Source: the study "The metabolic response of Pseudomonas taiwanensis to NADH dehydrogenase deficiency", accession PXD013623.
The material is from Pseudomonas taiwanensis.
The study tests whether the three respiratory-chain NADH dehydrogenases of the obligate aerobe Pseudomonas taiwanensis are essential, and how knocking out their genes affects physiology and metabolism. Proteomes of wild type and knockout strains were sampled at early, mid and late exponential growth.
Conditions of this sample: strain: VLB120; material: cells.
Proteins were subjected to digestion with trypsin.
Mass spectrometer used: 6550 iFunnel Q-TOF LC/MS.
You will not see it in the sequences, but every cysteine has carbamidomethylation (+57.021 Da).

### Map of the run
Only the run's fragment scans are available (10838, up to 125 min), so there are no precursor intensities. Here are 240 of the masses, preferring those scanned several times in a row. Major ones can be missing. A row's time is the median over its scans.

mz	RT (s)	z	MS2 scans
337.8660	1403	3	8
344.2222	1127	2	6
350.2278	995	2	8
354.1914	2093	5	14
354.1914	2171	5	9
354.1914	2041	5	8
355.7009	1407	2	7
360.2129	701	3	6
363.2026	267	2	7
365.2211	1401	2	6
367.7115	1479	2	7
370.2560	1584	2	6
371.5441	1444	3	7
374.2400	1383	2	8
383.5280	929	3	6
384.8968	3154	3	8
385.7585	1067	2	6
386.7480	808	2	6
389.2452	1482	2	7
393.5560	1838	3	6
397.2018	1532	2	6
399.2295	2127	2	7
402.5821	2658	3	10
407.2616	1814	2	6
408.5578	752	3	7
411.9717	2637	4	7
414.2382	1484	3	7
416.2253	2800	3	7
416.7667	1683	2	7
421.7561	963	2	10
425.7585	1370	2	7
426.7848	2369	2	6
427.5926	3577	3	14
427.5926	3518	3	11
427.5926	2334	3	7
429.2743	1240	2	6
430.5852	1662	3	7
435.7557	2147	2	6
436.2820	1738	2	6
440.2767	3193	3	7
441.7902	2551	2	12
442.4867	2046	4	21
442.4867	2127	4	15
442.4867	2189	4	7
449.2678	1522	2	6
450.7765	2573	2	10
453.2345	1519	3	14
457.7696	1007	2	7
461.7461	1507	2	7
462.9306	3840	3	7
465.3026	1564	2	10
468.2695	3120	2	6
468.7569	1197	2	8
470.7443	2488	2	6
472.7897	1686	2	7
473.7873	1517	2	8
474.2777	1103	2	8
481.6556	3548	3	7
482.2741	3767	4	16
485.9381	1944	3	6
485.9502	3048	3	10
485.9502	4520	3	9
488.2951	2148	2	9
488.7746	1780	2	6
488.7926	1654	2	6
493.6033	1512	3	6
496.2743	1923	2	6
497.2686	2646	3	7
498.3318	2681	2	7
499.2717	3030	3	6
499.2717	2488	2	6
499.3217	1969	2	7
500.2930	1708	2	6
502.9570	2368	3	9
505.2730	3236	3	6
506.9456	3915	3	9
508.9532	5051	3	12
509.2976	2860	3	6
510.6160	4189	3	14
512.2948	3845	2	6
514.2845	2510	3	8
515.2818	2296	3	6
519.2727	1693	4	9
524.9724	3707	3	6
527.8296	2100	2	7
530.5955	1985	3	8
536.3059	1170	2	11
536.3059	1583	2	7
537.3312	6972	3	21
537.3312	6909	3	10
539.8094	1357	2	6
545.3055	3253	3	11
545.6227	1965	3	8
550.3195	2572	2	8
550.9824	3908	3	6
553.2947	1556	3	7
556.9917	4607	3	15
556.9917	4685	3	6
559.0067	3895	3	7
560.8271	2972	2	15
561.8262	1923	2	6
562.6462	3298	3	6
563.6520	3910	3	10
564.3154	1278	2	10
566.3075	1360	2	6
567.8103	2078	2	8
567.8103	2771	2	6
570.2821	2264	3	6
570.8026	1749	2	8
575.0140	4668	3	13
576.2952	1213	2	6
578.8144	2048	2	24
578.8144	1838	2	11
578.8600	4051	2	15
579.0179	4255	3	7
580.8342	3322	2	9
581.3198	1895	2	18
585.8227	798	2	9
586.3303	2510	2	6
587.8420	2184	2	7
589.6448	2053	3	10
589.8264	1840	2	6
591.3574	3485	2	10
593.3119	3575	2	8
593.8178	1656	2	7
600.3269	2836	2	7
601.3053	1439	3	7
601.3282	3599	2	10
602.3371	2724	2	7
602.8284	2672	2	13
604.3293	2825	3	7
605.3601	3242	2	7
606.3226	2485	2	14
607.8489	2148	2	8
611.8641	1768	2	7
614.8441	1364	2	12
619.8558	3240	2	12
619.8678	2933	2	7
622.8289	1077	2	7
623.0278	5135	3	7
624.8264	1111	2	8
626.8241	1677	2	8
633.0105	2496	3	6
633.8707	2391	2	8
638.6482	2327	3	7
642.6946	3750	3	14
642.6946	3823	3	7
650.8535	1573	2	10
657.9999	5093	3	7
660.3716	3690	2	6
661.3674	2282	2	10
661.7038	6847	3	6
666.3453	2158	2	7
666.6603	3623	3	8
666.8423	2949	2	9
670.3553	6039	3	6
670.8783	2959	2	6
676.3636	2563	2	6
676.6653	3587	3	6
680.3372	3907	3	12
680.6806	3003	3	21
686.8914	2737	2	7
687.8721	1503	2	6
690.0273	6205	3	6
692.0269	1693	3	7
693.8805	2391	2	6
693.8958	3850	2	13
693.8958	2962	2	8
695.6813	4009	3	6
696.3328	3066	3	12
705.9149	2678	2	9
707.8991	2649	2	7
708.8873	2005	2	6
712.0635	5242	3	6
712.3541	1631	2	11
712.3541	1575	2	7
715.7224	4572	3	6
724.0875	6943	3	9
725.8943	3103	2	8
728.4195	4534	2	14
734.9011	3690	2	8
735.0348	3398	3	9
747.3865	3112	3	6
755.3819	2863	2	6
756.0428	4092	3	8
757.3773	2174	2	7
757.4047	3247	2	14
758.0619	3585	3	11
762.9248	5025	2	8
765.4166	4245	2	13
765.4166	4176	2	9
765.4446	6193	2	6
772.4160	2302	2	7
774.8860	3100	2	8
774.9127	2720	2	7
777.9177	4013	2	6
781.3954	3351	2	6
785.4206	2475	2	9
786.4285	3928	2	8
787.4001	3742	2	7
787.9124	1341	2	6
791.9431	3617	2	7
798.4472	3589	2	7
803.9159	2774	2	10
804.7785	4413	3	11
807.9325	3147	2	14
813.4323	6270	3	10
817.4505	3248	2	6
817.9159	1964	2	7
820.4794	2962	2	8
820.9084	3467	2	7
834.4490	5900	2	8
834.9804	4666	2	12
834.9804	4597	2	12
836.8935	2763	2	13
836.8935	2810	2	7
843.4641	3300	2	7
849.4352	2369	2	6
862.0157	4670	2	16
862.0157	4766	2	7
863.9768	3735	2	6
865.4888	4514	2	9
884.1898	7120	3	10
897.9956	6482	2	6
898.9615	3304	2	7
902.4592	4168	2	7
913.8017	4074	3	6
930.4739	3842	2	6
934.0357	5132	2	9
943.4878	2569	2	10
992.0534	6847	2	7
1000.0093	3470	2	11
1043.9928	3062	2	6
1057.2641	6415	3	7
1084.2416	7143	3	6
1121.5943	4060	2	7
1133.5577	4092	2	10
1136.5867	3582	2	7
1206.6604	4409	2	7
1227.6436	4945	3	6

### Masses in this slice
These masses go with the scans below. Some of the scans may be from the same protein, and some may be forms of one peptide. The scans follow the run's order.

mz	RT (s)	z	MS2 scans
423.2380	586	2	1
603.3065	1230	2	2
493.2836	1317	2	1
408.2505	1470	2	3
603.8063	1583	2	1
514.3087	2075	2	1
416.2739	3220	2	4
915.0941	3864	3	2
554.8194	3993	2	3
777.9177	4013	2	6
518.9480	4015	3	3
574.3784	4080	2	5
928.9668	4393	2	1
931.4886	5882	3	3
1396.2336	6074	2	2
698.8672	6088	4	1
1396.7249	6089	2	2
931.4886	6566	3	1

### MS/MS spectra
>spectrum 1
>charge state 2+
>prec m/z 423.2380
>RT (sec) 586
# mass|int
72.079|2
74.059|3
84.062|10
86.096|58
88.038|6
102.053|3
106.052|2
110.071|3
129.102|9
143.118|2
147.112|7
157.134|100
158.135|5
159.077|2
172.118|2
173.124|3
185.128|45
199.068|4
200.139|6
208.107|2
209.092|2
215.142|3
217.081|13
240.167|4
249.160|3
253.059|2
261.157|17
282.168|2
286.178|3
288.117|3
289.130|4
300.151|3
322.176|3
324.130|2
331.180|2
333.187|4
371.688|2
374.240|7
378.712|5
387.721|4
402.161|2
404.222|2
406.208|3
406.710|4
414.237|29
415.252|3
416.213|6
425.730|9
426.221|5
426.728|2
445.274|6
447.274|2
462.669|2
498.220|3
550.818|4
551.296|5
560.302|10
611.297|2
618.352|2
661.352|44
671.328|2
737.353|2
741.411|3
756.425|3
Leading candidate: ALTDAINK
Probability: 99%
Protein: HU family DNA-binding protein (HU747_07465, A0ABR6V4K5)
Marked peaks: y1 (147.112) | y2 (261.157) | y3 (374.240) | y4 (445.274) | y5 (560.302) | y6 (661.352) | y6^2 (331.180) | y7^2 (387.721) | b2 (185.128) | b3 (286.178) | y1-18 (129.102) | y6-18^2 (322.176) | y7-18 (756.425) | y7-18^2 (378.712) | a2 (157.134) | prec-18^2 (414.237) | int TD (217.081) | int TDA (288.117) | imm. T (74.059) | imm. L/I (86.096) | imm. D (88.038) | a2 M+1 (158.135)

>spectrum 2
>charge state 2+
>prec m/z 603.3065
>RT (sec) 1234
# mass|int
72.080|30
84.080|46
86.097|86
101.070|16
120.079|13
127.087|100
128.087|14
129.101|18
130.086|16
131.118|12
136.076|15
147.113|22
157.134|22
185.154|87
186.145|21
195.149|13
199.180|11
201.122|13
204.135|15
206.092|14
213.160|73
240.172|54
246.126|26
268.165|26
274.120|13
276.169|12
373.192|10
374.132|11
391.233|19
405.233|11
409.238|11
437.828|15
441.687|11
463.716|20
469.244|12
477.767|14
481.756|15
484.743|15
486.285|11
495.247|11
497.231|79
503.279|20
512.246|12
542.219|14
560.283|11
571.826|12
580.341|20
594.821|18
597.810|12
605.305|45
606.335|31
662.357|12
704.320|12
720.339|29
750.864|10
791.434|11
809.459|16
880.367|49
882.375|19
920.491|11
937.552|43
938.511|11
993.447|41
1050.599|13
Leading candidate: VLLCGCGELGK
Probability: 90%
Protein: Formate-dependent phosphoribosylglycinamide formyltransferase (purT, A0ABR6V4S9)
Marked peaks: y1 (147.113) | y2 (204.135) | y5 (503.279) | y7 (720.339) | y8 (880.367) | y9 (993.447) | y9^2 (497.231) | b2 (213.160) | y1-17 (130.086) | b2-18 (195.149) | imm. V (72.080) | imm. K-17 (84.080) | imm. L/I (86.097)

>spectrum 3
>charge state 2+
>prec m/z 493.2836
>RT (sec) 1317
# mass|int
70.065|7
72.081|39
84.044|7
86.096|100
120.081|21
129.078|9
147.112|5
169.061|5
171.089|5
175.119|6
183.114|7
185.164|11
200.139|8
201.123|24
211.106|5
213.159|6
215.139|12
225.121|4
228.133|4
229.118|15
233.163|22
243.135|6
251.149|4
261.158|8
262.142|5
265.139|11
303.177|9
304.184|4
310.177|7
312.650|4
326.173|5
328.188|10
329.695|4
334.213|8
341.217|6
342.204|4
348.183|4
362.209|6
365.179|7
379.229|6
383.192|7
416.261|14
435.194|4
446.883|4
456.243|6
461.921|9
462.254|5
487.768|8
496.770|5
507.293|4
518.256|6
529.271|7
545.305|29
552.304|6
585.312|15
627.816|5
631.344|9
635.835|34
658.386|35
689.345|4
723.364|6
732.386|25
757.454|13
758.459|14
Leading candidate: EVVIELQR
Probability: 99%
Protein: Formate-dependent phosphoribosylglycinamide formyltransferase (purT, A0ABR6V4S9)
Marked peaks: y1 (175.119) | y2 (303.177) | y3 (416.261) | y4 (545.305) | y5 (658.386) | y5^2 (329.695) | y6 (757.454) | y6^2 (379.229) | b2 (229.118) | b3 (328.188) | b2-18 (211.106) | b3-18 (310.177) | b5-18 (552.304) | a2 (201.123) | int VI-28 (185.164) | int VI (213.159) | int IE-28 (215.139) | int IE-18 (225.121) | int IE (243.135) | int VIE (342.204) | imm. V (72.081) | imm. E-18 (84.044) | imm. L/I (86.096)

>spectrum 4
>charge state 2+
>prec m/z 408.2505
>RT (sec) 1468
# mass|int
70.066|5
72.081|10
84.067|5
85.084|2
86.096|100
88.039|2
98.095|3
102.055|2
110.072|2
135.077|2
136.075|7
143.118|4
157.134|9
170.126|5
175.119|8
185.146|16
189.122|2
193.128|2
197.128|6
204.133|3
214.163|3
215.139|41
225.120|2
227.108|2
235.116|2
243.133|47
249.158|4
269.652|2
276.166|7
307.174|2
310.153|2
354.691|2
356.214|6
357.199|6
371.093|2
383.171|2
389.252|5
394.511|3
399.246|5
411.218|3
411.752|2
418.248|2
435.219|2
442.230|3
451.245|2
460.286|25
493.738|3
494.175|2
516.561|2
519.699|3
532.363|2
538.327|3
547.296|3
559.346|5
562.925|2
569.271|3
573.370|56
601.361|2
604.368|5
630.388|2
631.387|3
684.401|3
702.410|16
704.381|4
Leading candidate: LELALTR
Probability: 98%
Protein: Histidinol dehydrogenase (hisD, A0A7L9GGS4)
Marked peaks: y1 (175.119) | y2 (276.166) | y3 (389.252) | y4 (460.286) | y5 (573.370) | y6 (702.410) | b2 (243.133) | b3 (356.214) | y6-18 (684.401) | b2-18 (225.120) | a2 (215.139) | prec-18^2 (399.246) | imm. L/I (86.096) | imm. E (102.055)

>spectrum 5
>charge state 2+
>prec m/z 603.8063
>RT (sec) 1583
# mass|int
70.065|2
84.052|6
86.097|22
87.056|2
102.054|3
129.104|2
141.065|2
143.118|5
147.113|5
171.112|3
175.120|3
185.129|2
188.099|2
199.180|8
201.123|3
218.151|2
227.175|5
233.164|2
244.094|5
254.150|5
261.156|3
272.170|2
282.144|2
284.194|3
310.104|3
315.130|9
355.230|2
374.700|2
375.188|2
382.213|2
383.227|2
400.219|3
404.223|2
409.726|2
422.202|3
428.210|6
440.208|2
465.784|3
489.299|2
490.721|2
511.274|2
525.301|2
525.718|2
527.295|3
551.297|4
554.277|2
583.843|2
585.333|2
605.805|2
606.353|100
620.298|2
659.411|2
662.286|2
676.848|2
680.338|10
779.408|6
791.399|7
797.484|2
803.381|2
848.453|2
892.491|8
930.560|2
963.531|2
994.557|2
Leading candidate: GDAALVEFTQR
Probability: 99%
Protein: Histidinol dehydrogenase (hisD, A0A7L9GGS4)
Marked peaks: y1 (175.120) | y3 (404.223) | y4 (551.297) | y5 (680.338) | y6 (779.408) | y7 (892.491) | y8 (963.531) | b3 (244.094) | b4 (315.130) | b5 (428.210) | a5 (400.219) | imm. L/I (86.097) | imm. E (102.054)

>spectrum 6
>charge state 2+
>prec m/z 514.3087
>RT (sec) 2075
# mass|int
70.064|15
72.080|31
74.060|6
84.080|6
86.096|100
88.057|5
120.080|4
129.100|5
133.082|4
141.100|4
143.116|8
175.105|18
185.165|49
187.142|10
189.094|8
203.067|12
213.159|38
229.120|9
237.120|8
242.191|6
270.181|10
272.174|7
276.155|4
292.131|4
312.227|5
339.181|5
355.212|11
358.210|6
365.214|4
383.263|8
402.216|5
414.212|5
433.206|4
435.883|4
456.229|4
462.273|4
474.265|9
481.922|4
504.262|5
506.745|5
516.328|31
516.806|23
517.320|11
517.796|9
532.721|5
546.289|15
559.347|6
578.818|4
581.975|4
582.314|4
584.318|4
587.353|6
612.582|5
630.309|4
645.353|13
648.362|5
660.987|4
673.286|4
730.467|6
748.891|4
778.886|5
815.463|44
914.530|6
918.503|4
Leading candidate: LVGLVLEER
Probability: 99%
Protein: Aminomethyltransferase (gcvT, A0A7L9GK48)
Marked peaks: y3 (433.206) | y4 (546.289) | y5 (645.353) | y7 (815.463) | y8 (914.530) | b2 (213.159) | b3 (270.181) | b4 (383.263) | a2 (185.165) | a3 (242.191) | imm. V (72.080) | imm. L/I (86.096)

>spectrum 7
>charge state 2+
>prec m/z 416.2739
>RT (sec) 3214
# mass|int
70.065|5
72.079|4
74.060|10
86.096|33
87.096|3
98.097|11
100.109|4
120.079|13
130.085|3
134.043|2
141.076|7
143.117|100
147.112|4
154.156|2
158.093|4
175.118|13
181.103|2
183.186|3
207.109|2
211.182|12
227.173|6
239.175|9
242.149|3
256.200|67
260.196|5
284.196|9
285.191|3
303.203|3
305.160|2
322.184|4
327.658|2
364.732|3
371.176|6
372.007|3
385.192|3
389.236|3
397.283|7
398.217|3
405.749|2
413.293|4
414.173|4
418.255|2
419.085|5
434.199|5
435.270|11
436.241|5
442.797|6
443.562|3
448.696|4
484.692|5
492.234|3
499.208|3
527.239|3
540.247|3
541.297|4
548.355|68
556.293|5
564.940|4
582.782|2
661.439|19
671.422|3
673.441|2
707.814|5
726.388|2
Leading candidate: GLLIFLR
Probability: 75%
Protein: ABC transporter permease subunit (ICN73_02300, A0A7L9GH36), if the peptide is right
Marked peaks: y1 (175.118) | y3 (435.270) | y4 (548.355) | y5 (661.439) | b3 (284.196) | b4 (397.283) | y1-17 (158.093) | a2 (143.117) | a3 (256.200) | int LL (227.173) | imm. L/I (86.096) | imm. F (120.079)

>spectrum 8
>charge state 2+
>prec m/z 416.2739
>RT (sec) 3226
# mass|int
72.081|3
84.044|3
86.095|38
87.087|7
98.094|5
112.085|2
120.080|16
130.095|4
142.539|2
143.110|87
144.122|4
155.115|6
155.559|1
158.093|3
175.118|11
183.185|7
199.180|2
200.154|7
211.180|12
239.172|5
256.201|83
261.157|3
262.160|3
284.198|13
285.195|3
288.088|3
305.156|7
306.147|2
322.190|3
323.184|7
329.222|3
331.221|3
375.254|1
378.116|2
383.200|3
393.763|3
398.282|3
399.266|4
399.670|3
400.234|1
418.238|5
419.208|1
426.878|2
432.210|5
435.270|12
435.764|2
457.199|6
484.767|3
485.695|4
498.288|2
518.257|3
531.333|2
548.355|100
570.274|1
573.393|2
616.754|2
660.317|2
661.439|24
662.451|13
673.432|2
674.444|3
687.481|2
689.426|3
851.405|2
Leading candidate: GLLIFLR
Probability: 90%
Protein: ABC transporter permease subunit (ICN73_02300, A0A7L9GH36)
Marked peaks: y1 (175.118) | y3 (435.270) | y4 (548.355) | y5 (661.439) | y5^2 (331.221) | b3 (284.198) | y1-17 (158.093) | y4-17 (531.333) | a3 (256.201) | int IF (261.157) | imm. L/I (86.095) | imm. R-17 (112.085) | imm. F (120.080)

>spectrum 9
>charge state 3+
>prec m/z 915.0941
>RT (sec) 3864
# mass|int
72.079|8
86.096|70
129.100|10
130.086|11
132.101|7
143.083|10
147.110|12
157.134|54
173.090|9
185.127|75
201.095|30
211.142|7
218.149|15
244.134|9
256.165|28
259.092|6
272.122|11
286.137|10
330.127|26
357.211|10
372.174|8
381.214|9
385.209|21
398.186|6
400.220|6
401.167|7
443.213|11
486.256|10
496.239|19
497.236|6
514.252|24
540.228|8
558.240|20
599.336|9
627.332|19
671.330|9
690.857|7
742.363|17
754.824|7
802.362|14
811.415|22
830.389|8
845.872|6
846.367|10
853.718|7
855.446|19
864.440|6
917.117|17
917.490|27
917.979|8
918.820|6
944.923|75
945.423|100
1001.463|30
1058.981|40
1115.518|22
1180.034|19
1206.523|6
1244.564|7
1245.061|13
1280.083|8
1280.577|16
Leading candidate: LAAEELDLPTSPYHFADTFEDYAK
Probability: 99%
Protein: Formate-dependent phosphoribosylglycinamide formyltransferase (purT, A0ABR6V4S9)
Marked peaks: y1 (147.110) | y2 (218.149) | y3 (381.214) | y4 (496.239) | y10 (1206.523) | y13^2 (802.362) | y14^2 (845.872) | y16^2 (944.923) | y17^2 (1001.463) | y18^2 (1058.981) | y19^2 (1115.518) | y20^2 (1180.034) | y21^2 (1244.564) | y22^2 (1280.083) | y22^3 (853.718) | b2 (185.127) | b3 (256.165) | b4 (385.209) | b5 (514.252) | b6 (627.332) | b7 (742.363) | b8 (855.446) | y1-17 (130.086) | a2 (157.134) | a4 (357.211) | a5 (486.256) | a6 (599.336) | int AA (143.083) | int LP (211.142) | int EE (259.092) | int AAE (272.122) | int PTS (286.137) | int AEE (330.127) | int EEL (372.174) | int AAEE (401.167) | int AEEL (443.213) | imm. L/I (86.096) | y14^2 M+1 (846.367) | y16^2 M+1 (945.423) | y21^2 M+1 (1245.061) | y22^2 M+1 (1280.577)

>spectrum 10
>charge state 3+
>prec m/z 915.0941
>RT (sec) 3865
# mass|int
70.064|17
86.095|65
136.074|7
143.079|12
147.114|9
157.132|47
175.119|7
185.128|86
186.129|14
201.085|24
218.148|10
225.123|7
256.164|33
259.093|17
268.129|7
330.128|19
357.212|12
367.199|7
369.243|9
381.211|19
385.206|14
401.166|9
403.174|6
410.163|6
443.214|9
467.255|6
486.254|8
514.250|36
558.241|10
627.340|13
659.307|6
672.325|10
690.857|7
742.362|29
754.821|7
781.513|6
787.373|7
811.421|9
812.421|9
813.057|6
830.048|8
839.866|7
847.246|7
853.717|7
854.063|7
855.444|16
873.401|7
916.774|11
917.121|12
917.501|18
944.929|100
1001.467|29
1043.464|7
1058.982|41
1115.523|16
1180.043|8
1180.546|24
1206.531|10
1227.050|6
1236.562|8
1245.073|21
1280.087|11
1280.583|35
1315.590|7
The same precursor as scan 9 and at about the same time. Recurring here: scan 9's y3, y10, y16^2, y17^2, y18^2, y19^2, y20^2 and y22^2.
Leading candidate: LAAEELDLPTSPYHFADTFEDYAK
Probability: 99%
Protein: Formate-dependent phosphoribosylglycinamide formyltransferase (purT, A0ABR6V4S9)
Marked peaks: y1 (147.114) | y2 (218.148) | y3 (381.211) | y7 (873.401) | y10 (1206.531) | y16^2 (944.929) | y17^2 (1001.467) | y18^2 (1058.982) | y19^2 (1115.523) | y20^2 (1180.043) | y21^3 (830.048) | y22^2 (1280.087) | y23^2 (1315.590) | b2 (185.128) | b3 (256.164) | b4 (385.206) | b5 (514.250) | b6 (627.340) | b7 (742.362) | b8 (855.444) | b4-18 (367.199) | a2 (157.132) | a4 (357.212) | a5 (486.254) | int AE (201.085) | int EE (259.093) | int AEE (330.128) | int AAEE (401.166) | int AEEL (443.214) | imm. P (70.064) | imm. L/I (86.095) | imm. Y (136.074) | b2 M+1 (186.129)

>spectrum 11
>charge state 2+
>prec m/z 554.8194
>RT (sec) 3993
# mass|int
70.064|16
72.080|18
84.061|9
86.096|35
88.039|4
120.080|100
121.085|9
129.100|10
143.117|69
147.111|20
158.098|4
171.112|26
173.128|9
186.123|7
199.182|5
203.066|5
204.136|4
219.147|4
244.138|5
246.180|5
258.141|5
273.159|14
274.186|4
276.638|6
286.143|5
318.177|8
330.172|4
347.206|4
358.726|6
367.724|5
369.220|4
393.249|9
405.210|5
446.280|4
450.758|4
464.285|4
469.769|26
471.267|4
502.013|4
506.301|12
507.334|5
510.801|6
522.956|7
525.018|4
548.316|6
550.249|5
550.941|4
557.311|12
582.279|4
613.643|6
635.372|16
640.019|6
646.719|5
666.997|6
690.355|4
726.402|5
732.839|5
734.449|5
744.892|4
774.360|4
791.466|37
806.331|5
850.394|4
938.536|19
Leading candidate: GLFGVELFVK
Probability: 99%
Protein: Formate-dependent phosphoribosylglycinamide formyltransferase (purT, A0ABR6V4S9)
Marked peaks: y1 (147.111) | y2 (246.180) | y3 (393.249) | y5 (635.372) | y6 (734.449) | y6^2 (367.724) | y7 (791.466) | y8 (938.536) | y8^2 (469.769) | b2 (171.112) | b3 (318.177) | y1-18 (129.100) | y6-18^2 (358.726) | a2 (143.117) | imm. V (72.080) | imm. L/I (86.096) | imm. F (120.080) | imm. F M+1 (121.085)

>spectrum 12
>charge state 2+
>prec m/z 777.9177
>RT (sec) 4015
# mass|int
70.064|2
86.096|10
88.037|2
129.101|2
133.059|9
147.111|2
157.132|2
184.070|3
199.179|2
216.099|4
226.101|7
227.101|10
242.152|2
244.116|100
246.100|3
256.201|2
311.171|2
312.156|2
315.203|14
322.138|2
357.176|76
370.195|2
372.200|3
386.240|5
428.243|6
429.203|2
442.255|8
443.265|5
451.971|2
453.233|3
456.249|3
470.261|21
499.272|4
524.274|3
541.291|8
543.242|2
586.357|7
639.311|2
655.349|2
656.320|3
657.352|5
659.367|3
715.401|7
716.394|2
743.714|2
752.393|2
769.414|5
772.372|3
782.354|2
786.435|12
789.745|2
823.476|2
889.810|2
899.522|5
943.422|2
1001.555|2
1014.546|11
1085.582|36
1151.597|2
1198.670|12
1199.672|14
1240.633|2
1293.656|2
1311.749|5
Leading candidate: DQLIADIAESIAAPK
Probability: 99%
Protein: HU family DNA-binding protein (HU747_07465, A0ABR6V4K5)
Marked peaks: y1 (147.111) | y3 (315.203) | y4 (386.240) | y6 (586.357) | y7 (715.401) | y8 (786.435) | y9 (899.522) | y10 (1014.546) | y11 (1085.582) | y12 (1198.670) | y13 (1311.749) | b3 (357.176) | b4 (470.261) | b5 (541.291) | b6 (656.320) | b7 (769.414) | b12 (1240.633) | y1-18 (129.101) | y10-17^2 (499.272) | b4-17 (453.233) | b5-17 (524.274) | b7-17 (752.393) | b11-18 (1151.597) | b13-18 (1293.656) | a2 (216.099) | imm. P (70.064) | imm. L/I (86.096) | y12 M+1 (1199.672)

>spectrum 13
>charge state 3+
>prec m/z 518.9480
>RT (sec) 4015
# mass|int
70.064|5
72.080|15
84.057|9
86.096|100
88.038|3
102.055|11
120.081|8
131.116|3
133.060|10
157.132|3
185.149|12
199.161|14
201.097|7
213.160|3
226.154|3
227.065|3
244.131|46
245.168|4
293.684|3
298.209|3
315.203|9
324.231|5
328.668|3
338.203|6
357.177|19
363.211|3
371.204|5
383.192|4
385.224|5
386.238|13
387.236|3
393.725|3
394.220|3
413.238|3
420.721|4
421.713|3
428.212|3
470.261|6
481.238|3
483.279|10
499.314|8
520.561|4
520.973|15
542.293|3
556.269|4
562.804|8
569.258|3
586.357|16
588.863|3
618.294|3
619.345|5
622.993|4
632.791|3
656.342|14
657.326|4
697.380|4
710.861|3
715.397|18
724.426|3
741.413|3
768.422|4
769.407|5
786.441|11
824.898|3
Same neutral mass as scan 12, in a different charge state and at about the same time. Shared peaks include scan 12's b3, b4, b7, y3, y4, y6, y7 and y8.
Leading candidate: DQLIADIAESIAAPK
Probability: 99%
Protein: HU family DNA-binding protein (HU747_07465, A0ABR6V4K5)
Marked peaks: y3 (315.203) | y4 (386.238) | y6 (586.357) | y6^2 (293.684) | y7 (715.397) | y8 (786.441) | y8^2 (393.725) | b3 (357.177) | b4 (470.261) | b7 (769.407) | y2-18 (226.154) | y7-18 (697.380) | y8-18 (768.422) | b2-17 (227.065) | a1 (88.038) | a7 (741.413) | int LIAD (413.238) | imm. P (70.064) | imm. L/I (86.096) | imm. E (102.055)

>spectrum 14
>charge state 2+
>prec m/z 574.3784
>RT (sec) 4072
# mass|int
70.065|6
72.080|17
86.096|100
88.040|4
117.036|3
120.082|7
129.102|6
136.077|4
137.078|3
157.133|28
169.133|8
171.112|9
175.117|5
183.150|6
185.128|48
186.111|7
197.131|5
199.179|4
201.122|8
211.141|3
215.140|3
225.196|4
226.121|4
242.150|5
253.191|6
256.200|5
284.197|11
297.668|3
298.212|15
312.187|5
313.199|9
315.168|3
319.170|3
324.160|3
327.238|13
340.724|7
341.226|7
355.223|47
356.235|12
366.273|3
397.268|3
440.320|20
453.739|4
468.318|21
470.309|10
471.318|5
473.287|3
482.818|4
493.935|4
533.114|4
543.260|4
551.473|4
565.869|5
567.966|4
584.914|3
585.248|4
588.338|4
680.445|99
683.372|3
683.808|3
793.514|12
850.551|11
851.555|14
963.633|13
Leading candidate: AILGLPIPVVR
Probability: 99%
Protein: Formate-dependent phosphoribosylglycinamide formyltransferase (purT, A0ABR6V4S9)
Marked peaks: y1 (175.117) | y4 (470.309) | y6 (680.445) | y6^2 (340.724) | y7^2 (397.268) | y8 (850.551) | y9 (963.633) | b2 (185.128) | b3 (298.212) | b5 (468.318) | a2 (157.133) | a5 (440.320) | prec-17^2 (565.869) | int LG (171.112) | int ILG (284.197) | imm. P (70.065) | imm. V (72.080) | imm. L/I (86.096)

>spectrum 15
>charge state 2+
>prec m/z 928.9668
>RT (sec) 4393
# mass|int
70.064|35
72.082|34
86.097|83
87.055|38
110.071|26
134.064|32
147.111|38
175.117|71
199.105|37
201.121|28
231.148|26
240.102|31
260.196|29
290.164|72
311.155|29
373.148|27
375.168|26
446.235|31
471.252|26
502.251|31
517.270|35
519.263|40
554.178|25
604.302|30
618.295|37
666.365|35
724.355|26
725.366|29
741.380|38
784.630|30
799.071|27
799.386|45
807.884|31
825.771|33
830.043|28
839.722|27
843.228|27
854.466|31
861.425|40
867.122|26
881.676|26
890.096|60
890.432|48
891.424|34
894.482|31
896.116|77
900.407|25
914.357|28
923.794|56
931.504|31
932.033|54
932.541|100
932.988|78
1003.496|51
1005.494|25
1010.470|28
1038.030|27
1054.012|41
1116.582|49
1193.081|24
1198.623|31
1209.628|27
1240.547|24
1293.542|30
Leading candidate: GEVNELVLAAACIAGVDR
Probability: 90%
Protein: Histidinol dehydrogenase (hisD, A0A7L9GGS4)
Marked peaks: y1 (175.117) | y4 (446.235) | y5 (517.270) | y8 (861.425) | y10 (1003.496) | y10^2 (502.251) | y11 (1116.582) | b7 (741.380) | b8 (854.466) | y12-17 (1198.623) | b7-17 (724.355) | imm. V (72.082) | imm. L/I (86.097) | imm. N (87.055)

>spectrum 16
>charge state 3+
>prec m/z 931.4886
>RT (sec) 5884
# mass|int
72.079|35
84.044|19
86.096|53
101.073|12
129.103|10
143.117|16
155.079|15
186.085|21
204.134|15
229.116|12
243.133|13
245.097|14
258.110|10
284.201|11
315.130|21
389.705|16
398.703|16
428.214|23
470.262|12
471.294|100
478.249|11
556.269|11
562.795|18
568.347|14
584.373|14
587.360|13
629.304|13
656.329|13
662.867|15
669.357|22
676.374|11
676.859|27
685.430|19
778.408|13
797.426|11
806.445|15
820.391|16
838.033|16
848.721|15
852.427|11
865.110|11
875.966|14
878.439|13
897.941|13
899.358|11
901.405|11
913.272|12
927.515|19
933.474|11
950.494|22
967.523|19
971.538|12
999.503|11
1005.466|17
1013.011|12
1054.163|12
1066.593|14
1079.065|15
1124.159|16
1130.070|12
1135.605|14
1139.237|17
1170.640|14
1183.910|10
Leading candidate: NALEQLGQIVADQLEN[Deamidated]GAEITLPGIGK
Probability: 85%
Protein: HU family DNA-binding protein (HU747_07465, A0ABR6V4K5)
Marked peaks: y2 (204.134) | y5 (471.294) | y6 (584.373) | y7 (685.430) | y12 (1170.640) | b2 (186.085) | b4 (428.214) | b5 (556.269) | b6 (669.357) | b9 (967.523) | b10 (1066.593) | y1-18 (129.103) | b9-17 (950.494) | int GAE (258.110) | int ADQ (315.130) | imm. V (72.079) | imm. E-18 (84.044) | imm. L/I (86.096)

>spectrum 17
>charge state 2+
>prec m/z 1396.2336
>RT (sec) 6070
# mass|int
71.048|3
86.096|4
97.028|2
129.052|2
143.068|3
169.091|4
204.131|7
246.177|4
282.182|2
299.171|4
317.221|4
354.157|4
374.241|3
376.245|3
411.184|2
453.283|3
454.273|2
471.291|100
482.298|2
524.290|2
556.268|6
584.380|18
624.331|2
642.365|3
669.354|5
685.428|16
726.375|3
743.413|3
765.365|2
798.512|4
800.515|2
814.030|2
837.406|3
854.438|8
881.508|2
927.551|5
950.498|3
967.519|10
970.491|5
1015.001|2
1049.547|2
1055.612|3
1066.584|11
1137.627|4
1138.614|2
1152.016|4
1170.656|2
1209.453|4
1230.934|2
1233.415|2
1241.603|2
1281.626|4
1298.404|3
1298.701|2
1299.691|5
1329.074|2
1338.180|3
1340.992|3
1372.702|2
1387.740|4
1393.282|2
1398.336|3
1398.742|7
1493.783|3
Against scan 16, this peptide measures about 0.99 Da lighter. Recurring here: that scan's b5, b6, b9, b10, y2, y5, y6 and y7.
Leading candidate: NALEQLGQIVADQLENGAEITLPGIGK
Probability: 99%
Protein: HU family DNA-binding protein (HU747_07465, A0ABR6V4K5)
Marked peaks: y2 (204.131) | y3 (317.221) | y4 (374.241) | y5 (471.291) | y6 (584.380) | y7 (685.428) | y8 (798.512) | y9 (927.551) | y11 (1055.612) | y13 (1298.701) | b3 (299.171) | b5 (556.268) | b6 (669.354) | b7 (726.375) | b8 (854.438) | b9 (967.519) | b10 (1066.584) | b11 (1137.627) | b14 (1493.783) | y5-17 (454.273) | b4-17 (411.184) | b8-17 (837.406) | b9-17 (950.498) | b10-17 (1049.547) | prec-17^2 (1387.740) | imm. L/I (86.096)

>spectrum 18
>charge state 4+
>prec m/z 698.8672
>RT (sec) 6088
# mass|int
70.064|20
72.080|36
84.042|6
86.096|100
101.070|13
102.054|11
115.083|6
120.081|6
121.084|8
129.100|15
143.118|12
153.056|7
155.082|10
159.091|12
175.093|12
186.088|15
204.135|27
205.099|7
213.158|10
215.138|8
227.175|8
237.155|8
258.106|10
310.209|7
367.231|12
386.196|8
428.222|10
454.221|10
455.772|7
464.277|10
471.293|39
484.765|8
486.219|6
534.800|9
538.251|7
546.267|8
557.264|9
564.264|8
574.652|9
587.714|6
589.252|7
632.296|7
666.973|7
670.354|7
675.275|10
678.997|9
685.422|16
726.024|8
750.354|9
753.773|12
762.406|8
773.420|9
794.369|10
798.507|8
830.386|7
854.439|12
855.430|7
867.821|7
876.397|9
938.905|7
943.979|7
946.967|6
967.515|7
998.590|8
The same neutral mass as scan 16, at another charge, but 3 min later. The peaks in common include scan 16's b2, b4, b9, y2, y5 and y7.
Leading candidate: NALEQLGQIVADQLEN[Deamidated]GAEITLPGIGK
Probability: 80%
Protein: HU family DNA-binding protein (HU747_07465, A0ABR6V4K5), if the peptide is right
Marked peaks: y2 (204.135) | y5 (471.293) | y7 (685.422) | y8 (798.507) | y9^2 (464.277) | y10 (998.590) | b2 (186.088) | b4 (428.222) | b8 (854.439) | b9 (967.515) | y9-17^2 (455.772) | y15-17^2 (762.406) | y17-17^2 (855.430) | int PG (155.082) | int IV (213.158) | int IT (215.138) | int DQLE (486.219) | imm. P (70.064) | imm. V (72.080) | imm. L/I (86.096) | imm. Q (101.070) | imm. E (102.054)

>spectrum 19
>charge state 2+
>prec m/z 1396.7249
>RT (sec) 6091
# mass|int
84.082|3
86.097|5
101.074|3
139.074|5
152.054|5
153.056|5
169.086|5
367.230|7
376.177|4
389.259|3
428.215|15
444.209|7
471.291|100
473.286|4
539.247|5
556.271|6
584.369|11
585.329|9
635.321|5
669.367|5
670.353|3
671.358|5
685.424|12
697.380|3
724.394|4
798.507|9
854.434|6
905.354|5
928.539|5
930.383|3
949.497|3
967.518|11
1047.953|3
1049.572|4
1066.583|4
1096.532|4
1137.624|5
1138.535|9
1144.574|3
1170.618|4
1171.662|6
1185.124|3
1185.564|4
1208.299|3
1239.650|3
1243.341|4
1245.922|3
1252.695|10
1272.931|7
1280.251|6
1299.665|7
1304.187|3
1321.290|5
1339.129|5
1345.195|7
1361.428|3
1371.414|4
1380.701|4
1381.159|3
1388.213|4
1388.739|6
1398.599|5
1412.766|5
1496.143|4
The same neutral mass as scan 16, in a different charge state, but 3 min later. The peaks in common include scan 16's b5, b6, b9, b10, y5, y6, y7 and y12.
Leading candidate: NALEQLGQIVADQLEN[Deamidated]GAEITLPGIGK
Probability: 75%
Protein: HU family DNA-binding protein (HU747_07465, A0ABR6V4K5), if the peptide is right
Marked peaks: y5 (471.291) | y6 (584.369) | y7 (685.424) | y8 (798.507) | y12 (1170.618) | y13 (1299.665) | y14 (1412.766) | y25^2 (1304.187) | b4 (428.215) | b5 (556.271) | b6 (669.367) | b8 (854.434) | b9 (967.518) | b10 (1066.583) | b11 (1137.624) | b13 (1380.701) | b5-17 (539.247) | b9-18 (949.497) | b10-17 (1049.572) | prec-17^2 (1388.213) | imm. L/I (86.097)

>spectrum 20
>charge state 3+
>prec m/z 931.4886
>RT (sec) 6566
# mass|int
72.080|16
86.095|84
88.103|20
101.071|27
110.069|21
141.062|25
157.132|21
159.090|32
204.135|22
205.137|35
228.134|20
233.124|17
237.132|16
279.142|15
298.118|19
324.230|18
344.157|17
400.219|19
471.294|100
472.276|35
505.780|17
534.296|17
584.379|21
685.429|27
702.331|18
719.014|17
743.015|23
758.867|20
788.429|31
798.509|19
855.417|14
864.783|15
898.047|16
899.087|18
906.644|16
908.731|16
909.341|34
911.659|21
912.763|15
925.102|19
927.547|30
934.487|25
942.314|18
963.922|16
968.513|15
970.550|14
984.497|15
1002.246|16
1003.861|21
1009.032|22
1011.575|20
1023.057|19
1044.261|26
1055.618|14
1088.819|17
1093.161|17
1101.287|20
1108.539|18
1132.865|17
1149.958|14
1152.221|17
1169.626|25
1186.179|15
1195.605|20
Same precursor as scan 16, but 11 min later. A modification may sit on another residue here, which would move the fragments between the two sites. The peaks in common include that scan's y2, y5, y6 and y7.
Leading candidate: N[Deamidated]ALEQLGQIVADQLENGAEITLPGIGK
Probability: 70%
Alternative assignments: NALEQ[Deamidated]LGQIVADQLENGAEITLPGIGK, probability 5%; NALEQLGQ[Deamidated]IVADQLENGAEITLPGIGK, probability 5%
These differ only in where the modification sits.
Protein: HU family DNA-binding protein (HU747_07465, A0ABR6V4K5)
Marked peaks for the leading candidate: y2 (204.135) | y5 (471.294) | y6 (584.379) | y7 (685.429) | y8 (798.509) | y9 (927.547) | y11 (1055.618) | b8 (855.417) | b9 (968.513) | int GIG (228.134) | imm. V (72.080) | imm. L/I (86.095) | imm. Q (101.071)

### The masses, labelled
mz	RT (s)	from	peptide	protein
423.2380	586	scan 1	ALTDAINK	HU family DNA-binding protein (A0ABR6V4K5)
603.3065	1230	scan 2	VLLCGCGELGK	purT
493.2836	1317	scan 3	EVVIELQR	purT
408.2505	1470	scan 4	LELALTR	hisD
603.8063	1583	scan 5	GDAALVEFTQR	hisD
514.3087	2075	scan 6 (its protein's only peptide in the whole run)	LVGLVLEER	gcvT (rests on one peptide)
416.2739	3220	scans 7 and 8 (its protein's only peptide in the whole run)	GLLIFLR	ABC transporter permease subunit (A0A7L9GH36) (rests on one peptide)
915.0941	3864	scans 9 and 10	LAAEELDLPTSPYHFADTFEDYAK	purT
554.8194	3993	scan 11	GLFGVELFVK	purT
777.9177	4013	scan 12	DQLIADIAESIAAPK	HU family DNA-binding protein (A0ABR6V4K5)
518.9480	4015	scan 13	DQLIADIAESIAAPK	HU family DNA-binding protein (A0ABR6V4K5)
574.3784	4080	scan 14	AILGLPIPVVR	purT
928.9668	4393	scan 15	GEVNELVLAAACIAGVDR	hisD
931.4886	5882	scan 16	NALEQLGQIVADQLEN[Deamidated]GAEITLPGIGK	HU family DNA-binding protein (A0ABR6V4K5)
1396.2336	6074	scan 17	NALEQLGQIVADQLENGAEITLPGIGK	HU family DNA-binding protein (A0ABR6V4K5)
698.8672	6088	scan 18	NALEQLGQIVADQLEN[Deamidated]GAEITLPGIGK (uncertain)	HU family DNA-binding protein (A0ABR6V4K5), if the peptide is right
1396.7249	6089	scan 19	NALEQLGQIVADQLEN[Deamidated]GAEITLPGIGK (uncertain)	HU family DNA-binding protein (A0ABR6V4K5), if the peptide is right
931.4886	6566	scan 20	N[Deamidated]ALEQLGQIVADQLENGAEITLPGIGK (site uncertain)	HU family DNA-binding protein (A0ABR6V4K5)

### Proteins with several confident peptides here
- Scans 1, 12, 13, 16, 17 and 20: 3 peptides of HU family DNA-binding protein (HU747_07465, A0ABR6V4K5). These scans cover residues 6-20, 25-51 and 86-93 of its 93 residues. Scans 18 and 19 may belong here too.
- Scans 2, 3, 9, 10, 11 and 14: 5 peptides of Formate-dependent phosphoribosylglycinamide formyltransferase (purT, A0ABR6V4S9). These scans cover residues 15-33, 120-143, 262-271 and 306-316 of its 393 residues.
- Scans 4, 5 and 15: 3 peptides of Histidinol dehydrogenase (hisD, A0A7L9GGS4). These scans cover residues 50-60, 79-85 and 172-189 of its 441 residues.